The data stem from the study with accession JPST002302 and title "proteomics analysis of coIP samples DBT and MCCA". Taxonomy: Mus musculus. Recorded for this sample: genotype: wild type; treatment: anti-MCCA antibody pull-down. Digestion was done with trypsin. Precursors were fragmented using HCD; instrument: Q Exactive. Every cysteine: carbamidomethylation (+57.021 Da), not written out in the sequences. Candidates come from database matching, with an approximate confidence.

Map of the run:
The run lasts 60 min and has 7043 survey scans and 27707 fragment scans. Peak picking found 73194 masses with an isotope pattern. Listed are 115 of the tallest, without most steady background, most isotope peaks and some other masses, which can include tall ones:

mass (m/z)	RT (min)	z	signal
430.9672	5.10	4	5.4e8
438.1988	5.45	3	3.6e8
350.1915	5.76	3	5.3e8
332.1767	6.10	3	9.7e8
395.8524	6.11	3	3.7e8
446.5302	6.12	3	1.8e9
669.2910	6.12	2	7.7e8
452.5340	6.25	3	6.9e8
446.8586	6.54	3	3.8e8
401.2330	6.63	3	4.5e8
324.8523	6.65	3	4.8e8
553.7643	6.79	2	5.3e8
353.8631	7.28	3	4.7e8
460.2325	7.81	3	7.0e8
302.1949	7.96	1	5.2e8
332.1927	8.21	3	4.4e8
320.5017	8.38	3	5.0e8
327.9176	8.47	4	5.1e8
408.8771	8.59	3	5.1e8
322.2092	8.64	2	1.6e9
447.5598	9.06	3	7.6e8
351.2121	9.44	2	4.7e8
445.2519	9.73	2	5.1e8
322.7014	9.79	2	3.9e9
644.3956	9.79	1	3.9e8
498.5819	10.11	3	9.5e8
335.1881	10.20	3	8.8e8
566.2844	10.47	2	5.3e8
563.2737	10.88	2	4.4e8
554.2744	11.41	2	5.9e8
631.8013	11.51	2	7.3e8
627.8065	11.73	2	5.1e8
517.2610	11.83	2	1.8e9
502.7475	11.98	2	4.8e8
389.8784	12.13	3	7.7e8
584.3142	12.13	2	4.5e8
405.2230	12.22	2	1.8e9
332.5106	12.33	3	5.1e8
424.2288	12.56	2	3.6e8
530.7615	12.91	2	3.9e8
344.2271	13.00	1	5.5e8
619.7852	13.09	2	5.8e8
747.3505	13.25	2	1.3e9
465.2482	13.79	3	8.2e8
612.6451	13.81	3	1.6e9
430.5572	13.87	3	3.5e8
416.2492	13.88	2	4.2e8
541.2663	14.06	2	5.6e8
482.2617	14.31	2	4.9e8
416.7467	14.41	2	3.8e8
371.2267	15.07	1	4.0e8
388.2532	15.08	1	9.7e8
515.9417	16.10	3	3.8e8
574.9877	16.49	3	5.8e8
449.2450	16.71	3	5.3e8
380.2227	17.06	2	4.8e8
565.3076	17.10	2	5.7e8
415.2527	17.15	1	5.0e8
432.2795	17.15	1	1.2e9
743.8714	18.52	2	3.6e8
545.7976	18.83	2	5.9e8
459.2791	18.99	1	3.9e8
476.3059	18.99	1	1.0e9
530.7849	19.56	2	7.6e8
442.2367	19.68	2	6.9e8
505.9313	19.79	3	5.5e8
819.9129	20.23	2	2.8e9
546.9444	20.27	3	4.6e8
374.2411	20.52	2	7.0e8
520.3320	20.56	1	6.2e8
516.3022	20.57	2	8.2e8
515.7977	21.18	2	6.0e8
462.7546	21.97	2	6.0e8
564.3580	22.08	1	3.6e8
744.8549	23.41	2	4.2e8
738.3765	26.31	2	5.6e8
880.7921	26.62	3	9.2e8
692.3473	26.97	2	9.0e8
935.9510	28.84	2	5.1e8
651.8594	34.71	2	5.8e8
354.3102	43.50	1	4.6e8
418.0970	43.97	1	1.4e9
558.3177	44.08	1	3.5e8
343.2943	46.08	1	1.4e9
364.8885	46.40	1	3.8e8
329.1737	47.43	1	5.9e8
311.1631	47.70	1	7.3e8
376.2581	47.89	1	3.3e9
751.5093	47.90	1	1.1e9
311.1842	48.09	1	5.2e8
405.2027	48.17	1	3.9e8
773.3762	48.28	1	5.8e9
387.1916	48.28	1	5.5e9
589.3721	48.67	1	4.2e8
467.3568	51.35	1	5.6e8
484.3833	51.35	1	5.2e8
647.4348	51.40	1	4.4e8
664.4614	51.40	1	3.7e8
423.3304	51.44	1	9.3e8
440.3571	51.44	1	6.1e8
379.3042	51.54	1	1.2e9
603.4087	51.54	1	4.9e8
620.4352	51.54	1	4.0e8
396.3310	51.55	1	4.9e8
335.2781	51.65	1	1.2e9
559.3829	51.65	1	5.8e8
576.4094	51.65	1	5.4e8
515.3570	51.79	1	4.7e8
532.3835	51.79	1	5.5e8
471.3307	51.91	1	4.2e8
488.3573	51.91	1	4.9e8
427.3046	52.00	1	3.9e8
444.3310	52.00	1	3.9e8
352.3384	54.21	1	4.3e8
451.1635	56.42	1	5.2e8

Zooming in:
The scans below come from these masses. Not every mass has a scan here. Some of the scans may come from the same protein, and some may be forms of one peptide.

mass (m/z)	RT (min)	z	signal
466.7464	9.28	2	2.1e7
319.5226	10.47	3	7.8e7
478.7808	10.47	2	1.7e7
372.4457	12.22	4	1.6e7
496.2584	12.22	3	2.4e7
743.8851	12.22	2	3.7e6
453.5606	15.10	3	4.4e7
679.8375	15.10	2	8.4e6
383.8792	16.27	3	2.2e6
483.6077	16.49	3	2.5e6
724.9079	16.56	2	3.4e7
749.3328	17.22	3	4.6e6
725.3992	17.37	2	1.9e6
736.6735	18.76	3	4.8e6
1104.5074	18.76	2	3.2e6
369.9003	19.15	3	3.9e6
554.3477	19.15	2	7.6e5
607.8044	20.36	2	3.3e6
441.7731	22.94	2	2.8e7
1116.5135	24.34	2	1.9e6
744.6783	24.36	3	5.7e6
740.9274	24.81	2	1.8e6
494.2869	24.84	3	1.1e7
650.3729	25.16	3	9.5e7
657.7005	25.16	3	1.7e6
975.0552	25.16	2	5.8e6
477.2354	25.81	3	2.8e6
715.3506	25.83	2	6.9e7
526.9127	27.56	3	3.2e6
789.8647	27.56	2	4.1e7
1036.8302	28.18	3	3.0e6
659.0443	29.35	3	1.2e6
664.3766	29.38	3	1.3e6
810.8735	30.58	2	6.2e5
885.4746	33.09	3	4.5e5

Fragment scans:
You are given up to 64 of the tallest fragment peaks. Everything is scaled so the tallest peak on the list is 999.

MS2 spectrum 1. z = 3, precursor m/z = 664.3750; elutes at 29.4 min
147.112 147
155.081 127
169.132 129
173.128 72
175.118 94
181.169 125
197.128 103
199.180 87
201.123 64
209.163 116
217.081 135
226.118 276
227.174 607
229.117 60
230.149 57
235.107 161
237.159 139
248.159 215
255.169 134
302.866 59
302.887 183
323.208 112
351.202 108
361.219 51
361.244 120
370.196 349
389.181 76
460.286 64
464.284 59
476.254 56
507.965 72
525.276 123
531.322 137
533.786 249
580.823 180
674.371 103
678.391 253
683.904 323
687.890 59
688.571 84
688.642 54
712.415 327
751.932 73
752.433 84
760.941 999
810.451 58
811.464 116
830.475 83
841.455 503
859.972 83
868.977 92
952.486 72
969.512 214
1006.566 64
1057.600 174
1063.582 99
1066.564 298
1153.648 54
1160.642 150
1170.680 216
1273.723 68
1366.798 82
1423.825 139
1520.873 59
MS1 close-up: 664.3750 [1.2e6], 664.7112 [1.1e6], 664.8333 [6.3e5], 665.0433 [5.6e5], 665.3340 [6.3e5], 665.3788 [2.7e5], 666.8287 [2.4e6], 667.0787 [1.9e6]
Possible peptides:
1. [+42.0106]-VLDTPGPVLNLRPTDITK [likely, 80%]
From: Titin (Ttn, A2ASS6), if the peptide is right
Marked peaks: 760.941 y14²⁺ | 227.174 a2 | 370.196 b3 | 712.415 y13²⁺ | 683.904 y12²⁺ | 1170.680 y10 | 248.159 y2 | 1057.600 y9 | 147.112 y1 | 237.159 b2-H2O | 1423.825 y13 | 217.081 internal DT | 255.169 b2 | 169.132 internal PV-CO | 155.081 internal PG | 361.244 y3 | 811.464 y15²⁺ | 351.202 internal PGPV | 674.371 y6 | 197.128 internal PV | 868.977 y16²⁺ | 752.433 y14-NH3²⁺ | 830.475 y7 | 859.972 y16-H2O²⁺ | 1366.798 y12 | 751.932 y14-H2O²⁺ | 201.123 internal LD-CO | 229.117 internal LD | 464.284 internal PGPVL | 1520.873 y14 | 230.149 y2-H2O | 1153.648 y10-NH3

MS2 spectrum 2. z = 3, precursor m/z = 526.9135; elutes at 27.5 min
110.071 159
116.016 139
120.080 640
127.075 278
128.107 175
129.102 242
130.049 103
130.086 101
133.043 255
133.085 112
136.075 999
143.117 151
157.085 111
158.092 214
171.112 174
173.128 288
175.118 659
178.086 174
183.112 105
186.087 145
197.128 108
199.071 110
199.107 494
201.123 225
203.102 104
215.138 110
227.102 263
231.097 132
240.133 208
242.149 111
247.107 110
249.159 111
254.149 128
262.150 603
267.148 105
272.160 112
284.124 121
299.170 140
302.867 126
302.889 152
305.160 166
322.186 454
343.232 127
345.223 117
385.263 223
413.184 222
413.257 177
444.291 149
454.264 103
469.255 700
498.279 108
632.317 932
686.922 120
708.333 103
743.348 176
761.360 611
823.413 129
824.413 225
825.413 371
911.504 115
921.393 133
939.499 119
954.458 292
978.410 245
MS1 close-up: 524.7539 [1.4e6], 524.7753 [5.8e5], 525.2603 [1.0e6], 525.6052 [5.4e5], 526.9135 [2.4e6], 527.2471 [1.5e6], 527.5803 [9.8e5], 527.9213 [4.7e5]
Possible peptides:
1. VTGLTEGCEYFFR [near certain, 99%]
From: Titin (Ttn, A2ASS6)
Marked peaks: 136.075 imm. Y | 632.317 y4 | 469.255 y3 | 175.118 y1 | 120.080 imm. F | 761.360 y5 | 322.186 y2 | 173.128 a2 | 133.043 imm. C(cam) | 978.410 y7 | 201.123 b2 | 158.092 y1-NH3 | 240.133 b3-H2O | 743.348 y5-H2O | 171.112 internal GL | 305.160 y2-NH3 | 143.117 internal GL-CO | 921.393 y6 | 231.097 internal TE | 254.149 internal TGL-H2O | 272.160 internal TGL | 215.138 internal LT | 197.128 internal LT-H2O | 183.112 b2-H2O | 203.102 internal TE-CO | 454.264 b5-H2O

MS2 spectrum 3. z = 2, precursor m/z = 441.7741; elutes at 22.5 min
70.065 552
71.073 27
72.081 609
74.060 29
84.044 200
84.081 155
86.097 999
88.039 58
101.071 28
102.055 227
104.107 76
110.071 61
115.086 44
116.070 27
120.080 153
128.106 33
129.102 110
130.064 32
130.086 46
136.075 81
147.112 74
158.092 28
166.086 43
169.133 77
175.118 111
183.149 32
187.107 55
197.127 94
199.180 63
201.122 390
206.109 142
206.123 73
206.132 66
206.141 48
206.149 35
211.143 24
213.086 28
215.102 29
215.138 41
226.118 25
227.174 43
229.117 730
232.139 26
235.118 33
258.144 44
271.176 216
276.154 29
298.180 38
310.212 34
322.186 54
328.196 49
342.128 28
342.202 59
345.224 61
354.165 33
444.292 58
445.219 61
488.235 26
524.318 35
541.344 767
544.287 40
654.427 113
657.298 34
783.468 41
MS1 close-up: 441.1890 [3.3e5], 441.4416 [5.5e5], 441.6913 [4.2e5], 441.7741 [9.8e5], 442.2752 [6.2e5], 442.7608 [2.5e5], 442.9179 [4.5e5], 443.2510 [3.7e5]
Possible peptides:
1. VEIPVLGR [near certain, 99%]
From: Titin (Ttn, A2ASS6)
Marked peaks: 86.097 imm. L/I | 541.344 y5 | 229.117 b2 | 72.081 imm. V | 70.065 imm. P | 201.122 a2 | 102.055 imm. E | 271.176 y5²⁺ | 84.044 imm. E-H2O | 654.427 y6 | 175.118 y1 | 197.127 internal PV | 169.133 internal PV-CO | 345.224 y3 | 342.202 b3 | 444.292 y4 | 328.196 y3-NH3 | 783.468 y7 | 524.318 y5-NH3 | 310.212 internal IPV | 183.149 internal IP-CO | 158.092 y1-NH3 | 232.139 y2 | 211.143 internal IP

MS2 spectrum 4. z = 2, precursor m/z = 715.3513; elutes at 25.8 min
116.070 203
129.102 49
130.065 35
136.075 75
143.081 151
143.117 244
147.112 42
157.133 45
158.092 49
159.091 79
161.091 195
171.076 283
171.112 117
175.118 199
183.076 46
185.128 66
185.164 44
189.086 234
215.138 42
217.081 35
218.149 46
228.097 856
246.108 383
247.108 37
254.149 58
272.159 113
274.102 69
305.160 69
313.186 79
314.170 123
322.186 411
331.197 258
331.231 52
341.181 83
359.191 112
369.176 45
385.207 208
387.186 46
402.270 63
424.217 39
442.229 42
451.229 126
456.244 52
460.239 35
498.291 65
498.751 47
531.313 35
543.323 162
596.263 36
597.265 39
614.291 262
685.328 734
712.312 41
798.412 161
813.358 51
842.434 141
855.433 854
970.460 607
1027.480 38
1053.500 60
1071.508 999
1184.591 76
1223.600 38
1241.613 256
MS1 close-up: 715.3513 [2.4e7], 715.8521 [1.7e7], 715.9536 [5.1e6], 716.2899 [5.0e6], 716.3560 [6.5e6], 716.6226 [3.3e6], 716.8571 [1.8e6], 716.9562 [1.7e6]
Possible peptides:
1. STGLTDGIAYEFR [near certain, 99%]
From: Titin (Ttn, A2ASS6)
Marked peaks: 1071.508 y9 | 228.097 b3-H2O | 855.433 y7 | 685.328 y5 | 970.460 y8 | 322.186 y2 | 246.108 b3 | 171.076 b2-H2O | 614.291 y4 | 331.197 a4 | 1241.613 y11 | 143.117 internal GL-CO | 189.086 b2 | 175.118 y1 | 161.091 a2 | 798.412 y6 | 451.229 y3 | 171.112 internal GL | 272.159 internal TGL | 359.191 b4 | 341.181 b4-H2O | 1184.591 y10 | 136.075 imm. Y | 274.102 internal TDG | 305.160 y2-NH3 | 185.128 internal IA | 1053.500 y9-H2O | 254.149 internal TGL-H2O | 158.092 y1-NH3 | 387.186 internal GLTD | 157.133 internal IA-CO | 442.229 b5-H2O | 215.138 internal LT | 597.265 y4-NH3 | 1223.600 y11-H2O | 217.081 internal TD | 460.239 b5

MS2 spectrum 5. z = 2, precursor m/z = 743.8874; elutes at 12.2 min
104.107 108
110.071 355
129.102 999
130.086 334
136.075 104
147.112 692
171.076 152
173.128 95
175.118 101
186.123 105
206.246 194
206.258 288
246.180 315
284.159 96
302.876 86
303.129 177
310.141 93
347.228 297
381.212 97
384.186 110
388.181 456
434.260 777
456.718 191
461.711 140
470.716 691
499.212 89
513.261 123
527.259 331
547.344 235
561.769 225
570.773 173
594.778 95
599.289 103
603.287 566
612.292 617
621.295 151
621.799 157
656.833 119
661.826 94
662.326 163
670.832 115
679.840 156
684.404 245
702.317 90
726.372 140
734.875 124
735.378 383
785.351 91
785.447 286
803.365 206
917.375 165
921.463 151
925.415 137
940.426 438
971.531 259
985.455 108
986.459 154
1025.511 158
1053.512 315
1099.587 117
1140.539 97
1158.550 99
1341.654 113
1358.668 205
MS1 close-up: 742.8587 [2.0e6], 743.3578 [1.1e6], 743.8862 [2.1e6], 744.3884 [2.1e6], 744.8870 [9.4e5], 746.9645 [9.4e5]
Possible peptides:
1. KGSDQWTHISTVK [near certain, 99%]
From: Titin (Ttn, A2ASS6)
Marked peaks: 129.102 y1-H2O | 434.260 y4 | 147.112 y1 | 470.716 b8²⁺ | 612.292 b11-H2O²⁺ | 388.181 b4 | 940.426 b8 | 735.378 prec-NH3²⁺ | 110.071 imm. H | 130.086 y1-NH3 | 527.259 b9²⁺ | 246.180 y2 | 1053.512 b9 | 347.228 y3 | 785.447 y7 | 971.531 y8 | 684.404 y6 | 547.344 y5 | 561.769 b10-H2O²⁺ | 803.365 b7 | 1358.668 y12 | 570.773 b10²⁺ | 1025.511 a9 | 621.799 b11²⁺ 13C | 679.840 y12²⁺ | 621.295 b11²⁺ | 461.711 b8-H2O²⁺ | 734.875 prec-H2O²⁺ | 1099.587 y9 | 670.832 b12²⁺ | 186.123 b2 | 1140.539 b10 | 661.826 b12-H2O²⁺ | 785.351 b7-H2O | 702.317 b6 | 499.212 b5-NH3

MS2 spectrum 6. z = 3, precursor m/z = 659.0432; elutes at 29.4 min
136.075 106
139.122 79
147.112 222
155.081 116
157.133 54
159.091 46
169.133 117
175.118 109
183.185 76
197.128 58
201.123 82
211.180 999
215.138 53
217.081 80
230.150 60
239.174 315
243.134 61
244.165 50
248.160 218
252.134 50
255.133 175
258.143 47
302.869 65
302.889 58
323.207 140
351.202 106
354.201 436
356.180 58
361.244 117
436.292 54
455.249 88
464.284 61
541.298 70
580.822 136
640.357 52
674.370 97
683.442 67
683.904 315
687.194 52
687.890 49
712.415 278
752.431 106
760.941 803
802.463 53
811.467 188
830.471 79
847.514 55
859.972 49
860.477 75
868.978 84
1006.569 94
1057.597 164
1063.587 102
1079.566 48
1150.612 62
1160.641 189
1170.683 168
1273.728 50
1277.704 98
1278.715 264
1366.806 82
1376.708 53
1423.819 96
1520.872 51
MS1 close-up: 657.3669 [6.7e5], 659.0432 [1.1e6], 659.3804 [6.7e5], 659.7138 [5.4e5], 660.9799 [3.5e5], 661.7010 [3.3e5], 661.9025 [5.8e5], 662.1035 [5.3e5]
Possible peptides:
1. [+26.0157]-VLDTPGPVLNLRPTDITK [very likely, 85%]
From: Titin (Ttn, A2ASS6)
Marked peaks: 211.180 a2 | 760.941 y14²⁺ | 354.201 b3 | 239.174 b2 | 683.904 y12²⁺ | 712.415 y13²⁺ | 147.112 y1 | 248.160 y2 | 811.467 y15²⁺ | 1170.683 y10 | 1057.597 y9 | 361.244 y3 | 169.133 internal PV-CO | 155.081 internal PG | 351.202 internal PGPV | 752.431 y14-NH3²⁺ | 674.370 y6 | 1423.819 y13 | 455.249 b4 | 868.978 y16²⁺ | 1366.806 y12 | 217.081 internal DT | 830.471 y7 | 860.477 y16-H2O²⁺ 13C | 464.284 internal PGPVL | 230.150 y2-H2O | 197.128 internal PV | 215.138 internal IT | 802.463 y15-H2O²⁺ | 1520.872 y14 | 252.134 internal PGP | 859.972 y16-H2O²⁺

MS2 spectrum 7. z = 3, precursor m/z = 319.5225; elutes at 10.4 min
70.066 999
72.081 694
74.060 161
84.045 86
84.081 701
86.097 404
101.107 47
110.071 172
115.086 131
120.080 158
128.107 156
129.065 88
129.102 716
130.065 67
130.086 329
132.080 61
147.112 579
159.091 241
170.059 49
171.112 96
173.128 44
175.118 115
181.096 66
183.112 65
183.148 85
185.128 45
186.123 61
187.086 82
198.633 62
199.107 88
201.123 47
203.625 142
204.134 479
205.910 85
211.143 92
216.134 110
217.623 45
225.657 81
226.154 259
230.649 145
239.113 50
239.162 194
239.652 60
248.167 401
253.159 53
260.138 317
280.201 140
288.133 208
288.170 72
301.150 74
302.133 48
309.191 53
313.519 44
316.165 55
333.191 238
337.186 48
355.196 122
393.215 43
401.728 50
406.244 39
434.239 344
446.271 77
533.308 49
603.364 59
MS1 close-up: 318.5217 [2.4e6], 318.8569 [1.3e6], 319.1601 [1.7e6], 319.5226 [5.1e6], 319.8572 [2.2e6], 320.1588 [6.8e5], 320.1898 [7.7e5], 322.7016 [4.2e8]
Possible peptides:
1. PKPTVTWK [very likely, 95%]
From: Titin (Ttn, A2ASS6)
Marked peaks: 70.066 imm. P | 129.102 y1-H2O | 84.081 imm. K-NH3 | 72.081 imm. V | 147.112 y1 | 434.239 y3 | 130.086 y1-NH3 | 226.154 b2 | 159.091 imm. W | 333.191 y2 | 74.060 y1²⁺ | 203.625 b4-H2O²⁺ | 316.165 y2-NH3 | 253.159 b5-H2O²⁺ | 533.308 y4 | 101.107 imm. K | 217.623 y3²⁺ | 313.519 prec-H2O³⁺ | 406.244 b4-H2O

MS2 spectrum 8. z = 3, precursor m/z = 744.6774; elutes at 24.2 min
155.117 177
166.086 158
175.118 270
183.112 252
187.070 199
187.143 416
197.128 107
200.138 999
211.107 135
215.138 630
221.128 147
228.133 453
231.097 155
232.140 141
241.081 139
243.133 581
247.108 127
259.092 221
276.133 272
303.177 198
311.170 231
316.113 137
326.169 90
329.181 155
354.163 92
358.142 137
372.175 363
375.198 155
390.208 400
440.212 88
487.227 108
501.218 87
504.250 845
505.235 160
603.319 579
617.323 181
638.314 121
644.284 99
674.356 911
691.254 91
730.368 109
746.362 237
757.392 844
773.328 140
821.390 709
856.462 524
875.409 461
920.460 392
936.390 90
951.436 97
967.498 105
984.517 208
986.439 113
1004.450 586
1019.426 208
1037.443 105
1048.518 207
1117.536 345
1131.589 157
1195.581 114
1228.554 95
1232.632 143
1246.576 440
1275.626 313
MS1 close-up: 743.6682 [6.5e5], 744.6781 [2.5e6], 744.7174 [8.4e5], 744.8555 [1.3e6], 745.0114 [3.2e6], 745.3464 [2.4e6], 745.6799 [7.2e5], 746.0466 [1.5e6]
Possible peptides:
1. NLTEGEEYTFQVM[+15.9949]AVNSAGR [near certain, 99%]
From: Titin (Ttn, A2ASS6)
Marked peaks: 200.138 a2 | 674.356 y7 | 504.250 y5 | 757.392 y8-CH4SO | 821.390 y8 | 215.138 internal LT | 603.319 y6 | 856.462 y9-CH4SO | 228.133 b2 | 187.143 internal LT-CO | 390.208 y4 | 920.460 y9 | 276.133 internal FQ | 175.118 y1 | 311.170 b3-H2O | 259.092 internal EE | 984.517 y10-CH4SO | 1019.426 b9-H2O | 1048.518 y10 | 187.070 internal EG | 303.177 y3 | 1131.589 y11-CH4SO | 231.097 internal TE | 329.181 b3 | 1232.632 y12-CH4SO | 232.140 y2 | 773.328 b7 | 241.081 internal EE-H2O | 316.113 internal EGE | 211.107 b2-NH3 | 247.108 internal VM[+15.9949] | 1195.581 y11 | 487.227 y5-NH3 | 197.128 internal LT-H2O | 1037.443 b9 | 644.284 b6 | 936.390 b8 | 440.212 b4-H2O
Apparently also in the isolation window: IEELEEEIEAER (2+), giving 243.133 b2 | 372.175 b3 | 375.198 y3 | 617.323 y5 | 746.362 y6 | 875.409 y7 | 1004.450 y8 | 1117.536 y9 | 1246.576 y10

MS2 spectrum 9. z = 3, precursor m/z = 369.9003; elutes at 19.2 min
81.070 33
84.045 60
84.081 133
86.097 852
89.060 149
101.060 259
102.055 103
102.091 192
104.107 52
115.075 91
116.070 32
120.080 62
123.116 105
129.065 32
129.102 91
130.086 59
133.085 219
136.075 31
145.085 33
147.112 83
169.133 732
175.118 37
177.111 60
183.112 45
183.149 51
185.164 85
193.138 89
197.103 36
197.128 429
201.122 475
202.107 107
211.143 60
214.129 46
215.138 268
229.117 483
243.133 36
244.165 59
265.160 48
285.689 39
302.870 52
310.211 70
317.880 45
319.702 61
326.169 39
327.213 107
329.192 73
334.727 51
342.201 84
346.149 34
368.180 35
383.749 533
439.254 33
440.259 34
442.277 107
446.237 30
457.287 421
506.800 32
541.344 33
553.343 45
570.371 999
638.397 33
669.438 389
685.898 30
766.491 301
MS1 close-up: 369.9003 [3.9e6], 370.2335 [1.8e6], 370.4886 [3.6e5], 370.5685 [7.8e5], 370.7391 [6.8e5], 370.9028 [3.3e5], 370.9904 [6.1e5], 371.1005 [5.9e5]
Against scan 3, the neutral mass is about 225.15 Da heavier. Recurring here: scan 3's b2 and b3. Shifted by that mass, divided by the ion's charge: scan 3's y2 to 457.287 (y4 here), y3 to 570.371 (y5 here), y4 to 669.438 (y6 here), y5 to 766.491 (y7 here), y5²⁺ to 383.749 (y7²⁺ here).
Possible peptides:
1. VEIPVLGRPK [near certain, 99%]
From: Titin (Ttn, A2ASS6)
Marked peaks: 570.371 y5 | 86.097 imm. L/I | 169.133 internal PV-CO | 383.749 y7²⁺ | 229.117 b2 | 201.122 a2 | 197.128 internal PV | 457.287 y4 | 669.438 y6 | 766.491 y7 | 215.138 internal EI-CO | 84.081 imm. K-NH3 | 327.213 internal LGR | 102.055 imm. E | 129.102 y1-H2O | 342.201 b3 | 147.112 y1 | 310.211 internal IPV | 84.045 imm. E-H2O | 211.143 internal IP | 244.165 y2 | 130.086 y1-NH3 | 183.149 internal IP-CO | 214.129 internal GR | 553.343 y5-NH3 | 285.689 y5²⁺ | 243.133 internal EI | 440.259 y4-NH3 | 439.254 b4

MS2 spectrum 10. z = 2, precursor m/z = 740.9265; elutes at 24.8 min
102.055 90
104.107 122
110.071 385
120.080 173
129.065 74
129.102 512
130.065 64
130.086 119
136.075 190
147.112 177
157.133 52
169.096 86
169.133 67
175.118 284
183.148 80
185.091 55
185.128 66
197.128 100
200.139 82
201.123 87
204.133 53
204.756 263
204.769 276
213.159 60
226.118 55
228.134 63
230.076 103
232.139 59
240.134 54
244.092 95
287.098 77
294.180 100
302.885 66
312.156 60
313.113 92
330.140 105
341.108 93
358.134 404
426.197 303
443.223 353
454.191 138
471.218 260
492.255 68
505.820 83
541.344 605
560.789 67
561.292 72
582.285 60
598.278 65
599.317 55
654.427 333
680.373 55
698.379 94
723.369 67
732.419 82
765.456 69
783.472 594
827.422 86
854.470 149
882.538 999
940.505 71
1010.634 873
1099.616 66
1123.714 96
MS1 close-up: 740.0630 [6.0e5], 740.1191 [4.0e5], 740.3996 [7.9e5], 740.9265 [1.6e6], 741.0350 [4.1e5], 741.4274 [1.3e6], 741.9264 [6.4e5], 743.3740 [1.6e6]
Compared with scan 3, this peptide measures about 598.30 Da heavier. Recurring here: that scan's y1, y2, y5, y6 and y7. Shifted by that mass: that scan's b2 to 827.422 (b8 here), b3 to 940.505 (b9 here).
Possible peptides:
1. AGDNIKVEIPVLGR [near certain, 99%]
From: Titin (Ttn, A2ASS6)
Marked peaks: 882.538 y8 | 1010.634 y9 | 541.344 y5 | 783.472 y7 | 358.134 b4 | 443.223 a5 | 654.427 y6 | 175.118 y1 | 471.218 b5 | 454.191 b5-NH3 | 330.140 a4 | 230.076 internal DN | 197.128 internal PV | 1123.714 y10 | 244.092 b3 | 698.379 b7 | 341.108 b4-NH3 | 102.055 imm. E | 827.422 b8 | 505.820 y9²⁺ | 200.139 internal NI-CO | 732.419 prec-NH3²⁺ | 287.098 internal GDN | 129.065 b2 | 940.505 b9 | 765.456 y7-H2O | 169.133 internal PV-CO | 228.134 internal NI | 213.159 internal VL | 582.285 b6-NH3 | 232.139 y2 | 680.373 b7-H2O | 599.317 b6

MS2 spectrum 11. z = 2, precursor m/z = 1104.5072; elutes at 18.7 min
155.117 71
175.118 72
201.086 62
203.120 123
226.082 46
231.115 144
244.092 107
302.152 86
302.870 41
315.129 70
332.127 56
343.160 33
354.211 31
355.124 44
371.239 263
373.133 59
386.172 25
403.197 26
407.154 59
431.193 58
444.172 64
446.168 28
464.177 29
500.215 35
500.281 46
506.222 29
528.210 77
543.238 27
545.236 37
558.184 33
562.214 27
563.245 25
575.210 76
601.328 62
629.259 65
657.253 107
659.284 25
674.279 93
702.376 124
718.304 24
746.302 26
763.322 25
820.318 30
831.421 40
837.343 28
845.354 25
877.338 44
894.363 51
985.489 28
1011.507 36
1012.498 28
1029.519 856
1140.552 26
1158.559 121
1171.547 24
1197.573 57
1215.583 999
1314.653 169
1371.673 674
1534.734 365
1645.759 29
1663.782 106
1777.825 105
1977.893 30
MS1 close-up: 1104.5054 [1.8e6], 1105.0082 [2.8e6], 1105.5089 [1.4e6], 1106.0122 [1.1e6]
Possible peptides:
1. VMAENEYGVGEPTETTEPVR [near certain, 99%]
From: Titin (Ttn, A2ASS6)
Marked peaks: 1215.583 y11 | 1029.519 y9 | 1371.673 y13 | 1534.734 y14 | 371.239 y3 | 1314.653 y12 | 231.115 b2 | 702.376 y6 | 203.120 a2 | 1158.559 y10 | 244.092 internal EN | 657.253 b6-NH3 | 1663.782 y15 | 1777.825 y16 | 674.279 b6 | 302.152 b3 | 528.210 b5-NH3 | 175.118 y1 | 315.129 internal AEN | 444.172 internal AENE | 201.086 internal AE | 601.328 y5 | 373.133 internal ENE | 407.154 internal NEY | 431.193 b4 | 1197.573 y11-H2O | 332.127 internal MAE | 894.363 b8 | 500.281 y4 | 226.082 internal EN-H2O | 877.338 b8-NH3 | 355.124 internal ENE-H2O | 831.421 y7 | 545.236 b5 | 1011.507 y9-H2O | 343.160 internal GVGE | 354.211 y3-NH3 | 1977.893 y18 | 820.318 b7-NH3 | 1645.759 y15-H2O | 464.177 internal NEYG | 446.168 internal MAEN | 837.343 b7 | 1012.498 y9-NH3 | 403.197 a4 | 1140.552 y10-H2O | 659.284 internal PTETTE

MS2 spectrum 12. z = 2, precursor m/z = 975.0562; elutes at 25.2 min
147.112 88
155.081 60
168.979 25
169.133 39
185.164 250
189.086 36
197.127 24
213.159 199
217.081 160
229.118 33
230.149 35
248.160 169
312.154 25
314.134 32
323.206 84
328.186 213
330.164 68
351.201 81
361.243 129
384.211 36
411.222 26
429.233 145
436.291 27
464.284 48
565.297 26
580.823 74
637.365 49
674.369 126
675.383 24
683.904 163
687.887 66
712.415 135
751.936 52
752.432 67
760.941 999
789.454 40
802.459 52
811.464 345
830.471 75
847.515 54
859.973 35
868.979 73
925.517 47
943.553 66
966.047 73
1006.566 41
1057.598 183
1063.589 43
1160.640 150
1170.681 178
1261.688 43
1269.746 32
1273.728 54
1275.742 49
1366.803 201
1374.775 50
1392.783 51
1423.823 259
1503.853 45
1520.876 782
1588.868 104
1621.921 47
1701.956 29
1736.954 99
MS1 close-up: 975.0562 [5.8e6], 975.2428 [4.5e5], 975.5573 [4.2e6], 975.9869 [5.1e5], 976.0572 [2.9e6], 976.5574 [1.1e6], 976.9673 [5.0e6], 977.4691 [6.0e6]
Relative to scan 6, this peptide measures about 26.01 Da lighter. The peaks in common include scan 6's y12, y12²⁺, y13, y13²⁺, y14, y14²⁺, y15²⁺ and y16²⁺. Shifted by that mass: that scan's b2 to 213.159, b3 to 328.186, b4 to 429.233.
Possible peptides:
1. VLDTPGPVLNLRPTDITK [near certain, 99%]
From: Titin (Ttn, A2ASS6)
Marked peaks: 760.941 y14²⁺ | 1520.876 y14 | 811.464 y15²⁺ | 1423.823 y13 | 185.164 a2 | 328.186 b3 | 1366.803 y12 | 213.159 b2 | 1057.598 y9 | 1170.681 y10 | 248.160 y2 | 683.904 y12²⁺ | 217.081 internal DT | 429.233 b4 | 712.415 y13²⁺ | 361.243 y3 | 674.369 y6 | 1588.868 b15 | 1736.954 y16 | 147.112 y1 | 351.201 internal PGPV | 830.471 y7 | 966.047 prec-H2O²⁺ | 868.979 y16²⁺ | 330.164 internal LDT | 752.432 y14-NH3²⁺ | 943.553 y8 | 155.081 internal PG | 802.459 y15-H2O²⁺ | 751.936 y14-H2O²⁺ | 1275.742 b12 | 464.284 internal PGPVL | 1621.921 y15 | 925.517 y17²⁺ | 1503.853 y14-NH3 | 169.133 internal PV-CO | 189.086 internal DT-CO | 859.973 y16-H2O²⁺ | 230.149 y2-H2O | 229.118 internal LD | 1269.746 y11 | 314.134 internal DTP | 1701.956 b16 | 411.222 b4-H2O | 565.297 b6-H2O | 312.154 internal LDT-H2O | 197.127 internal PV

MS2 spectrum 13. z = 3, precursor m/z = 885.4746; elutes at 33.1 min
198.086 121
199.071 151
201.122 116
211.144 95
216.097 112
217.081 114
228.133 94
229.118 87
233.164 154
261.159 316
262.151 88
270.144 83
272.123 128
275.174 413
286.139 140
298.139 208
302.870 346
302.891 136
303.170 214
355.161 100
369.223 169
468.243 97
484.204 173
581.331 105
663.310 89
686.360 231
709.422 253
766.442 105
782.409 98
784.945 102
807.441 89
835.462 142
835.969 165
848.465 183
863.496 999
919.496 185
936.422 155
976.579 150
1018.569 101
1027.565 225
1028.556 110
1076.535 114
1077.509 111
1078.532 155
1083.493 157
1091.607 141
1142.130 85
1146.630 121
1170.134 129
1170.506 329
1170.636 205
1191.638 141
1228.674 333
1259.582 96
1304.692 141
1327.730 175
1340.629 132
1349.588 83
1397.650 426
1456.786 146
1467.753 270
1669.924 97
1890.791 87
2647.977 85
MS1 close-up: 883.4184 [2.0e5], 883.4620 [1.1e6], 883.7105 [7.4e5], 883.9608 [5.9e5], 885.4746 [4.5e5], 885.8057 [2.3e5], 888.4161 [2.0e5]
Possible peptides:
1. NTVGEVGDVITIQVHDIPGPPTGPIK via the M+1 peak [likely, 70%]
2. N[+0.9840]TVGEVGDVITIQVHDIPGPPTGPIK [long shot, 15%]
From: Titin (Ttn, A2ASS6)
Marked peaks under the best match: 863.496 y9 | 1228.674 y12 | 709.422 y7 | 1027.565 y20²⁺ | 298.139 b3-NH3 | 1170.636 y23²⁺ 13C | 1327.730 y13 | 484.204 b5-NH3 | 835.969 y16²⁺ 13C | 199.071 b2-NH3 | 976.579 y10 | 835.462 y16²⁺ | 1091.607 y11 | 286.139 internal VGE | 1170.134 y23²⁺ | 272.123 internal VGD | 198.086 b2-H2O | 216.097 b2 | 766.442 y8 | 784.945 y15²⁺ | 1018.569 y20-H2O²⁺ | 355.161 b4-NH3 | 1669.924 y16

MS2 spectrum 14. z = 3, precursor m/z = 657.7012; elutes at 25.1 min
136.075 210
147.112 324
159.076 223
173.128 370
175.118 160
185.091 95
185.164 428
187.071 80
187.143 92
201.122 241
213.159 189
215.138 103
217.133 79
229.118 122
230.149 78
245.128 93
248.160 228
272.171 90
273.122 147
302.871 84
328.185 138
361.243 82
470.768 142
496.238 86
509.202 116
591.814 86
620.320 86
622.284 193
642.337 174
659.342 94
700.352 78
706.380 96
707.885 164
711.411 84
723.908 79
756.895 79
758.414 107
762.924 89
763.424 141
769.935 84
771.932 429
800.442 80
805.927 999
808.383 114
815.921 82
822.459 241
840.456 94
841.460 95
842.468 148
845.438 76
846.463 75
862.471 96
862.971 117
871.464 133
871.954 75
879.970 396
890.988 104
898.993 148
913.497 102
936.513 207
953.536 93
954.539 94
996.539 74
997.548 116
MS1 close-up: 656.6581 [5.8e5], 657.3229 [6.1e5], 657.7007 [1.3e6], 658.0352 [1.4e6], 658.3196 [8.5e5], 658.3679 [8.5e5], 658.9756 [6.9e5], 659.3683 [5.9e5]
Possible peptides:
1. VLDTPGPVLNLRPTDITK, carrying a sodium ion in place of a proton (+21.982 Da) at an undetermined site [toss-up, 40%]
From: Titin (Ttn, A2ASS6), if the peptide is right
Marked peaks: 805.927 b15²⁺ | 771.932 y14²⁺ | 185.164 a2 | 879.970 y16²⁺ | 147.112 y1 | 201.122 internal LD-CO | 822.459 y15²⁺ | 248.160 y2 | 936.513 y17²⁺ | 213.159 b2 | 763.424 y14-NH3²⁺ | 328.185 b3 | 871.464 y16-NH3²⁺ | 229.118 internal LD | 862.971 b16²⁺ 13C | 215.138 internal IT | 862.471 b16²⁺ | 187.143 internal IT-CO | 762.924 y14-H2O²⁺ | 361.243 y3 | 230.149 y2-H2O

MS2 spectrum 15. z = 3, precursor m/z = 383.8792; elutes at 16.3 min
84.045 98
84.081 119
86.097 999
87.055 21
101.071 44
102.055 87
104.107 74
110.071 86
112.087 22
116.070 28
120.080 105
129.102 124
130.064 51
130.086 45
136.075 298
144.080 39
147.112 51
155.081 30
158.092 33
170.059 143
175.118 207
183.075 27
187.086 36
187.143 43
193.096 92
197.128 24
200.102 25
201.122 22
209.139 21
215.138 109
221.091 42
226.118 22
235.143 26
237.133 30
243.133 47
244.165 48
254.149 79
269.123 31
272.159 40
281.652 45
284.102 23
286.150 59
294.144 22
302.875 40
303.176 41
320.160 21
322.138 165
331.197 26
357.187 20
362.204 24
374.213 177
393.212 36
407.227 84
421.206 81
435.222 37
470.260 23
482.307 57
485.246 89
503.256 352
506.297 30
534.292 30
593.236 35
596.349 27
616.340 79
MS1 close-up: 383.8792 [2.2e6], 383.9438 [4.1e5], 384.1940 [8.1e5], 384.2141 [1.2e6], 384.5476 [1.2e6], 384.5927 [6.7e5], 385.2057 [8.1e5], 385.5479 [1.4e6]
Possible peptides:
1. ITGYVIEAQR [near certain, 99%]
From: Titin (Ttn, A2ASS6)
Marked peaks: 86.097 imm. L/I | 503.256 y4 | 136.075 imm. Y | 175.118 y1 | 374.213 y3 | 322.138 internal TGY | 215.138 b2 | 84.045 imm. E-H2O | 193.096 internal GY-CO | 485.246 y4-H2O | 102.055 imm. E | 407.227 a4 | 421.206 internal TGYV | 616.340 y5 | 254.149 b3-H2O | 286.150 y2-NH3 | 244.165 a3 | 243.133 internal IE | 101.071 imm. Q | 187.143 a2 | 221.091 internal GY | 303.176 y2 | 272.159 b3 | 435.222 b4 | 158.092 y1-NH3 | 506.297 a5 | 534.292 b5 | 200.102 internal AQ | 197.128 b2-H2O | 112.087 imm. R-NH3 | 320.160 internal GYV | 357.187 y3-NH3

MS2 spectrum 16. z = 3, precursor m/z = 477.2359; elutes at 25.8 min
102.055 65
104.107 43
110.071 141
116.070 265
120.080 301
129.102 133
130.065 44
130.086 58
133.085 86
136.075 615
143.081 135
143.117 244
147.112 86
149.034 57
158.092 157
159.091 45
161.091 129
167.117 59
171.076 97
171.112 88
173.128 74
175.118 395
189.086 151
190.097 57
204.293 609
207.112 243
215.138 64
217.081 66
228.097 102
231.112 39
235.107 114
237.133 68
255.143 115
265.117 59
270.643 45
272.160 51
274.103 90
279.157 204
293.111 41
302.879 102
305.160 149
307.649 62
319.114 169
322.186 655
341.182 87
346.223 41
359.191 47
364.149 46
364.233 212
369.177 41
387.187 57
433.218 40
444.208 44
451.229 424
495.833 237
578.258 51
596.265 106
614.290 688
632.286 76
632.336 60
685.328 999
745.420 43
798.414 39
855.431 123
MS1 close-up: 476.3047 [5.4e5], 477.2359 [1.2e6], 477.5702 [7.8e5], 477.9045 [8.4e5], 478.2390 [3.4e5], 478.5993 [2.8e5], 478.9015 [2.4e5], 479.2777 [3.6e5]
The same neutral mass as scan 4, in a different charge state and at about the same time. Shared peaks include scan 4's b4, y1, y2, y3, y4, y5, y6 and y7.
Possible peptides:
1. STGLTDGIAYEFR [near certain, 99%]
From: Titin (Ttn, A2ASS6)
Marked peaks: 685.328 y5 | 614.290 y4 | 322.186 y2 | 136.075 imm. Y | 451.229 y3 | 175.118 y1 | 120.080 imm. F | 143.117 internal GL-CO | 207.112 internal AY-CO | 158.092 y1-NH3 | 189.086 b2 | 305.160 y2-NH3 | 161.091 a2 | 855.431 y7 | 235.107 internal AY | 228.097 b3-H2O | 171.076 b2-H2O | 274.103 internal TDG | 171.112 internal GL | 341.182 b4-H2O | 632.286 b7 | 217.081 internal TD | 102.055 imm. E | 215.138 internal LT | 307.649 y4²⁺ | 265.117 internal YE-CO | 387.187 internal GLTD | 272.160 internal TGL | 359.191 b4 | 364.149 internal AYE | 293.111 internal YE | 433.218 y3-H2O | 798.414 y6

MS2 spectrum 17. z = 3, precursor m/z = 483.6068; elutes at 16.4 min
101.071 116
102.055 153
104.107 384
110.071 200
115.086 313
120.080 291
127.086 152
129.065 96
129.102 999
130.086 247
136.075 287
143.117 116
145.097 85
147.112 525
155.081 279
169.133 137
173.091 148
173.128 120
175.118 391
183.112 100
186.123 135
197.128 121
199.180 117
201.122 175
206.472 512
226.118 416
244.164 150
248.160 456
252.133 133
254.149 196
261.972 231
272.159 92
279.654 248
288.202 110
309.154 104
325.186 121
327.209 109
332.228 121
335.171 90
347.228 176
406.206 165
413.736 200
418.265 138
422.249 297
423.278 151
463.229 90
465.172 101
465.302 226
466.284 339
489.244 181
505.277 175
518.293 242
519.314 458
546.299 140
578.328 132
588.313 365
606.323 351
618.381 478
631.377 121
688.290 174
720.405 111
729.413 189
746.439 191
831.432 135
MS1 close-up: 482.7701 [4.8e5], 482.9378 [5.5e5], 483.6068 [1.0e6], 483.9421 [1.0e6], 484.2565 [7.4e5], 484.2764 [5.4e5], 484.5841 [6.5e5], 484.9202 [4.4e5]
Possible peptides:
1. VPGPPGTPQVTAVTK [near certain, 98%]
From: Titin (Ttn, A2ASS6)
Marked peaks: 129.102 y1-H2O | 147.112 y1 | 618.381 y6 | 519.314 y5 | 248.160 y2 | 588.313 b7-H2O | 606.323 b7 | 422.249 y8²⁺ | 130.086 y1-NH3 | 413.736 y8-NH3²⁺ | 254.149 b3 | 746.439 y7 | 729.413 y7-NH3 | 347.228 y3 | 505.277 b6 | 201.122 y4-NH3²⁺ | 406.206 internal PGPPG | 418.265 y4 | 169.133 a2 | 831.432 b9 | 252.133 internal PGP | 578.328 a7 | 325.186 internal PQV | 197.128 b2 | 101.071 imm. Q | 309.154 internal GPPG | 272.159 internal VTA

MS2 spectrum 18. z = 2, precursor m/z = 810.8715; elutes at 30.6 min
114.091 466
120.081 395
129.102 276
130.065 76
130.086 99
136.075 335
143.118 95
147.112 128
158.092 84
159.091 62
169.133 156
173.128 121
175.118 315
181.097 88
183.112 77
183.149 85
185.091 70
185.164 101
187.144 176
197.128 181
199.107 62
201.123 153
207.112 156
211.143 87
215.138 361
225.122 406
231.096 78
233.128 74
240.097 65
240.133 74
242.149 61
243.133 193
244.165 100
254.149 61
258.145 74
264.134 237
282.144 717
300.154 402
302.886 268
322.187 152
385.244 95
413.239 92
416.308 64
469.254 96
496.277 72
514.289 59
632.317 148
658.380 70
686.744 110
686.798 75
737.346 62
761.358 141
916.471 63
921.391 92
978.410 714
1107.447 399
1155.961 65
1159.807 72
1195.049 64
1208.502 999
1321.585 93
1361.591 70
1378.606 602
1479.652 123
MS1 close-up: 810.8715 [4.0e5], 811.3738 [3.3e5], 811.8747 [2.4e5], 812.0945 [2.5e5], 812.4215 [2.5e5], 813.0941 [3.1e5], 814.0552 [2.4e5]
Against scan 2, the neutral mass is about 42.01 Da heavier. Recurring here: scan 2's y1, y2, y3, y4, y5, y6 and y7. Shifted by that mass: scan 2's b2 to 243.133.
Possible peptides:
1. [+42.0106]-VTGLTEGCEYFFR [very likely, 85%]
From: Titin (Ttn, A2ASS6)
Marked peaks: 1208.502 y9 | 282.144 b3-H2O | 978.410 y7 | 1378.606 y11 | 114.091 a1 | 225.122 b2-H2O | 300.154 b3 | 1107.447 y8 | 120.081 imm. F | 215.138 a2 | 136.075 imm. Y | 175.118 y1 | 243.133 b2 | 322.187 y2 | 632.317 y4 | 761.358 y5 | 1479.652 y12 | 469.254 y3 | 385.244 a4 | 1321.585 y10 | 921.391 y6 | 413.239 b4 | 158.092 y1-NH3 | 231.096 internal TE | 496.277 b5-H2O | 1361.591 y11-NH3 | 514.289 b5

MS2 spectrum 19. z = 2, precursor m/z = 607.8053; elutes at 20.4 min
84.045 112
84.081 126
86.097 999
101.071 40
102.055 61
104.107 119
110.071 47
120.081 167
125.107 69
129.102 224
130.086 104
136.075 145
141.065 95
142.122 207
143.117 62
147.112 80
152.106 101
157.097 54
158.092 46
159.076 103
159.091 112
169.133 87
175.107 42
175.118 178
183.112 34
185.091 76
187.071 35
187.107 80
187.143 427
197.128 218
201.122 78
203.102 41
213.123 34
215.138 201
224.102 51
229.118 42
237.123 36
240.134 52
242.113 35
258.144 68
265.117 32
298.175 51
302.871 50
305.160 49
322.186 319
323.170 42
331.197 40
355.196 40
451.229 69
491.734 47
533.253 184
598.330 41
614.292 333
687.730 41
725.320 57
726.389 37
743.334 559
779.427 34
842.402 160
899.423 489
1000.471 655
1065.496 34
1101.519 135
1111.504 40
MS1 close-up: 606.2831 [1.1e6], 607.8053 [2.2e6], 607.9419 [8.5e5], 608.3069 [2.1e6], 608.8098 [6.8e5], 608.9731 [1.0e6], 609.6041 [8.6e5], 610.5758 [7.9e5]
Possible peptides:
1. LTTGVEYQ[+0.9840]FR [near certain, 99%]
From: Titin (Ttn, A2ASS6)
Marked peaks: 86.097 imm. L/I | 1000.471 y8 | 743.334 y5 | 899.423 y7 | 187.143 a2 | 614.292 y4 | 322.186 y2 | 129.102 internal GV-CO | 197.128 b2-H2O | 215.138 b2 | 175.118 y1 | 120.081 imm. F | 842.402 y6 | 136.075 imm. Y | 1101.519 y9 | 84.045 imm. E-H2O | 159.076 internal TG | 141.065 internal TG-H2O | 201.122 internal VE-CO | 185.091 internal TT-H2O | 451.229 y3 | 258.144 internal TGV | 102.055 imm. E | 725.320 y5-H2O | 157.097 internal GV | 240.134 internal TGV-H2O | 298.175 b3-H2O | 305.160 y2-NH3 | 491.734 y8-H2O²⁺ | 158.092 y1-NH3 | 229.118 internal VE | 175.107 internal TT-CO | 203.102 internal TT | 355.196 b4-H2O

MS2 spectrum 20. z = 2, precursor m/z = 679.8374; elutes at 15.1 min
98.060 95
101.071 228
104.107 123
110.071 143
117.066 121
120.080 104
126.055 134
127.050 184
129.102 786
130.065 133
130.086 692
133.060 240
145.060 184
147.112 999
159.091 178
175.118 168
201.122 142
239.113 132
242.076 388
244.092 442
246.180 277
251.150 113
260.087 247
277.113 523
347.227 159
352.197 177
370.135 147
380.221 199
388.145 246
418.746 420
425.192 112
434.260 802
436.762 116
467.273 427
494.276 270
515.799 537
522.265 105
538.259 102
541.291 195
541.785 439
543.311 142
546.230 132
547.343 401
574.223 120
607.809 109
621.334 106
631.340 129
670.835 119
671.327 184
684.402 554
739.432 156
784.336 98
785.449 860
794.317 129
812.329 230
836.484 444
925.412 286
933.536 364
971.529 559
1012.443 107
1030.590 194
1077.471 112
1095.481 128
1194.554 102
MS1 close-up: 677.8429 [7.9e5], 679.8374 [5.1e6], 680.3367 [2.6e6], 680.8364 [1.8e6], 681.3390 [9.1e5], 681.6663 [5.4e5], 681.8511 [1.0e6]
Against scan 5, the neutral mass is about 128.10 Da lighter. Recurring here: scan 5's y1, y2, y3, y4, y5, y6, y7 and y8. Moved by the same mass: scan 5's b4 to 260.087 (b3 here), b6 to 574.223 (b5 here), b8 to 812.329 (b7 here), b9 to 925.412 (b8 here), b10 to 1012.443 (b9 here).
Possible peptides:
1. GSDQWTHISTVK [near certain, 99%]
From: Titin (Ttn, A2ASS6)
Marked peaks: 147.112 y1 | 785.449 y7 | 434.260 y4 | 129.102 y1-H2O | 130.086 y1-NH3 | 971.529 y8 | 684.402 y6 | 244.092 internal DQ | 541.785 y9-NH3²⁺ | 547.343 y5 | 242.076 b3-H2O | 925.412 b8 | 246.180 y2 | 260.087 b3 | 388.145 b4 | 812.329 b7 | 101.071 imm. Q | 541.291 y9-H2O²⁺ | 671.327 prec-NH3²⁺ | 127.050 b2-H2O | 145.060 b2 | 159.091 imm. W | 352.197 internal THI | 347.227 y3 | 370.135 b4-H2O | 110.071 imm. H | 201.122 internal IS | 239.113 internal TH | 546.230 a5 | 794.317 b7-H2O | 1095.481 b10-H2O | 117.066 a2 | 574.223 b5 | 670.835 prec-H2O²⁺ | 251.150 internal HI | 425.192 internal WTH | 607.809 y10²⁺ | 1012.443 b9 | 1194.554 b11-H2O | 784.336 a7

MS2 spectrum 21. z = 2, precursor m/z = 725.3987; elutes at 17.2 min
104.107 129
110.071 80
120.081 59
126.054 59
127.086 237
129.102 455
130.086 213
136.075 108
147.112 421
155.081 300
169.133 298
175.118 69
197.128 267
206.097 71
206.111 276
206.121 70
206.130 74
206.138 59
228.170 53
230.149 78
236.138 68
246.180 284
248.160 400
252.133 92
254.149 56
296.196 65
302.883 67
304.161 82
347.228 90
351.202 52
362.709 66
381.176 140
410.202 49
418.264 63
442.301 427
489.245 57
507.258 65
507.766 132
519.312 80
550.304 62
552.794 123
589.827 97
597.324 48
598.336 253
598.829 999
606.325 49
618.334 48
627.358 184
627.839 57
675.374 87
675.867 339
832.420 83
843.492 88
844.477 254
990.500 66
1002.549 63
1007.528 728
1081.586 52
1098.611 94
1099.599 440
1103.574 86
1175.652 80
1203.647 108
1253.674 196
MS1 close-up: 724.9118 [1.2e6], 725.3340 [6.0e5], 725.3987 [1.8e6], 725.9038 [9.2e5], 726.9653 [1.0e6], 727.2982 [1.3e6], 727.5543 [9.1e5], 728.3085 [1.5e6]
Against scan 17, the neutral mass is about 0.98 Da heavier. Shared peaks include that scan's b2, b3, b7, y1, y2, y3, y4 and y5. Moved by the same mass: that scan's b9 to 832.420.
Possible peptides:
1. VPGPPGTPQ[+0.9840]VTAVTK [very likely, 95%]
From: Titin (Ttn, A2ASS6)
Marked peaks: 598.829 y12²⁺ | 129.102 y1-H2O | 1099.599 y11 | 147.112 y1 | 248.160 y2 | 675.867 y14²⁺ | 155.081 internal PG | 169.133 a2 | 197.128 b2 | 844.477 y8 | 127.086 internal PG-CO | 130.086 y1-NH3 | 1253.674 y13 | 589.827 y12-H2O²⁺ | 252.133 internal PGP | 347.228 y3 | 1103.574 b12 | 832.420 b9 | 519.312 y5 | 230.149 y2-H2O | 236.138 b3-H2O | 507.258 internal PGPPGT | 1002.549 y10 | 418.264 y4 | 550.304 y11²⁺ | 254.149 b3 | 351.202 b4 | 1081.586 y11-H2O | 606.325 b7 | 618.334 y13-H2O²⁺ | 597.324 internal PQ[+0.9840]VTAV

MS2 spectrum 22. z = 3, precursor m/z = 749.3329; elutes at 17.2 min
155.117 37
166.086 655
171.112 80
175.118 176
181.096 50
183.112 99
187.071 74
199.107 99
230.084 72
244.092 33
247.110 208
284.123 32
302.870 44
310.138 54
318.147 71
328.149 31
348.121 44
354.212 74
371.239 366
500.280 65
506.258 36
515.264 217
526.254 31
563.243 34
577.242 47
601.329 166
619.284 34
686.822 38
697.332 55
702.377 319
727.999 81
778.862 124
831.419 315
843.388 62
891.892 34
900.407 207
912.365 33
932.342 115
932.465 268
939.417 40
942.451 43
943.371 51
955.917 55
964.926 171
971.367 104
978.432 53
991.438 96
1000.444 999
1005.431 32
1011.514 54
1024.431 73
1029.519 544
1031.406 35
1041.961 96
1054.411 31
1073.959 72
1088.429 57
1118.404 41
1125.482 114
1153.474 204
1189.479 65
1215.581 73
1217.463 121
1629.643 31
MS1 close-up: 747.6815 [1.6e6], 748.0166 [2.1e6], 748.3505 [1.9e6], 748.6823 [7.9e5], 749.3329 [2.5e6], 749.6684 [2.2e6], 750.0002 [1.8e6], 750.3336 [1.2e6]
Possible peptides: no peptide assigned

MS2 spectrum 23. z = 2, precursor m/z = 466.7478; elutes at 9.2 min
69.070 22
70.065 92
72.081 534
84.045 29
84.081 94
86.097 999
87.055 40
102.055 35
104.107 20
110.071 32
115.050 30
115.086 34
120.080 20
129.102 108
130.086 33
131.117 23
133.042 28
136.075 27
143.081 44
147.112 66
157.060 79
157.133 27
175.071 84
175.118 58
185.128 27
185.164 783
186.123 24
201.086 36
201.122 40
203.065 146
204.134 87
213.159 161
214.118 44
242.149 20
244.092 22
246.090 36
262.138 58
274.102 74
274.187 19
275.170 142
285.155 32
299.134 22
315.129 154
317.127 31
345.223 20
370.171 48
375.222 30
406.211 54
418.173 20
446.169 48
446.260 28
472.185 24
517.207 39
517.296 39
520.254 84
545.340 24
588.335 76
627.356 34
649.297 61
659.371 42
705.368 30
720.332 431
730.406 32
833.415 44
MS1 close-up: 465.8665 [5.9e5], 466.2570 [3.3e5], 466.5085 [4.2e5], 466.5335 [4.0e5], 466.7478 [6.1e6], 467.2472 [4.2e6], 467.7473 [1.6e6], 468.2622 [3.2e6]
Possible peptides:
1. VIAENMAGK [near certain, 99%]
From: Titin (Ttn, A2ASS6)
Marked peaks: 86.097 imm. L/I | 185.164 a2 | 72.081 imm. V | 720.332 y7 | 213.159 b2 | 315.129 internal AEN | 275.170 y3 | 129.102 y1-H2O | 84.081 imm. K-NH3 | 204.134 y2 | 520.254 y5 | 147.112 y1 | 649.297 y6 | 406.211 y4 | 446.169 internal AENM | 833.415 y8 | 87.055 imm. N | 246.090 internal NM | 201.086 internal AE | 102.055 imm. E | 130.086 y1-NH3 | 317.127 internal NMA | 84.045 imm. E-H2O | 157.133 internal IA-CO | 185.128 internal IA | 186.123 y2-H2O | 244.092 internal EN
Apparently also in the isolation window: SNAAAAALDK (2+), giving 262.138 y2 | 375.222 y3 | 446.260 y4 | 517.296 y5 | 588.335 y6 | 659.371 y7 | 730.406 y8

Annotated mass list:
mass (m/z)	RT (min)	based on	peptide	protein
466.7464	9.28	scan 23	VIAENMAGK	Ttn
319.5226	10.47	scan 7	PKPTVTWK	Ttn
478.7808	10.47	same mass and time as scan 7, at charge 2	PKPTVTWK	Ttn
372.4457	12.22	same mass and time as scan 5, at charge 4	KGSDQWTHISTVK	Ttn
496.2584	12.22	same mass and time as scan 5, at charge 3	KGSDQWTHISTVK	Ttn
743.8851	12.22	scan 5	KGSDQWTHISTVK	Ttn
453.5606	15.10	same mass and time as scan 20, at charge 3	GSDQWTHISTVK	Ttn
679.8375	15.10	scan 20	GSDQWTHISTVK	Ttn
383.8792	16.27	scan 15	ITGYVIEAQR	Ttn
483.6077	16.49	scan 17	VPGPPGTPQVTAVTK	Ttn
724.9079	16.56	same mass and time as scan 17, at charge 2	VPGPPGTPQVTAVTK	Ttn
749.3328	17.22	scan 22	unlabelled	-
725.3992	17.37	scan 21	VPGPPGTPQ[+0.9840]VTAVTK	Ttn
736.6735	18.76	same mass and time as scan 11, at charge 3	VMAENEYGVGEPTETTEPVR	Ttn
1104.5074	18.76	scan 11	VMAENEYGVGEPTETTEPVR	Ttn
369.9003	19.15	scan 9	VEIPVLGRPK	Ttn
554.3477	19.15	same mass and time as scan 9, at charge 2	VEIPVLGRPK	Ttn
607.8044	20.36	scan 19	LTTGVEYQ[+0.9840]FR	Ttn
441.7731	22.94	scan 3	VEIPVLGR	Ttn
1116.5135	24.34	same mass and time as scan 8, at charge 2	NLTEGEEYTFQVM[+15.9949]AVNSAGR	Ttn
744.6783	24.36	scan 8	NLTEGEEYTFQVM[+15.9949]AVNSAGR	Ttn
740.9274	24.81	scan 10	AGDNIKVEIPVLGR	Ttn
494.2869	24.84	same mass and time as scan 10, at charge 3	AGDNIKVEIPVLGR	Ttn
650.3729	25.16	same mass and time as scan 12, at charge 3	VLDTPGPVLNLRPTDITK	Ttn
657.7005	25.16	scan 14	VLDTPGPVLNLRPTDITK and a sodium ion in place of a proton (+21.982 Da), position not fixed by the fragments (only a guess)	Ttn, if the peptide is right
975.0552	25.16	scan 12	VLDTPGPVLNLRPTDITK	Ttn
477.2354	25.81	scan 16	STGLTDGIAYEFR	Ttn
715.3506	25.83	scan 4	STGLTDGIAYEFR	Ttn
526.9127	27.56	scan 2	VTGLTEGCEYFFR	Ttn
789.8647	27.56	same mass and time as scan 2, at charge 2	VTGLTEGCEYFFR	Ttn
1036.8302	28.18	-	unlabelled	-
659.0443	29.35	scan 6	[+26.0157]-VLDTPGPVLNLRPTDITK	Ttn
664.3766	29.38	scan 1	[+42.0106]-VLDTPGPVLNLRPTDITK (uncertain)	Ttn, if the peptide is right
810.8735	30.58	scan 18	[+42.0106]-VTGLTEGCEYFFR	Ttn
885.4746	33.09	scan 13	NTVGEVGDVITIQVHDIPGPPTGPIK via the M+1 peak (modification uncertain)	Ttn

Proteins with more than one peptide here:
- Scans 2, 3, 4, 5, 6, 7, 8, 9, 10, 11, 12, 13, 15, 16, 17, 18, 19, 20, 21 and 23: 16 peptides of Titin (Ttn, A2ASS6). These scans cover residues 22653-22670, 22717-22749, 22785-22807, 22815-22834, 22868-22889, 22931-22956, 23012-23021, 23047-23061 and 23109-23130 of its 35213 residues. Scans 1 and 14 may belong here too.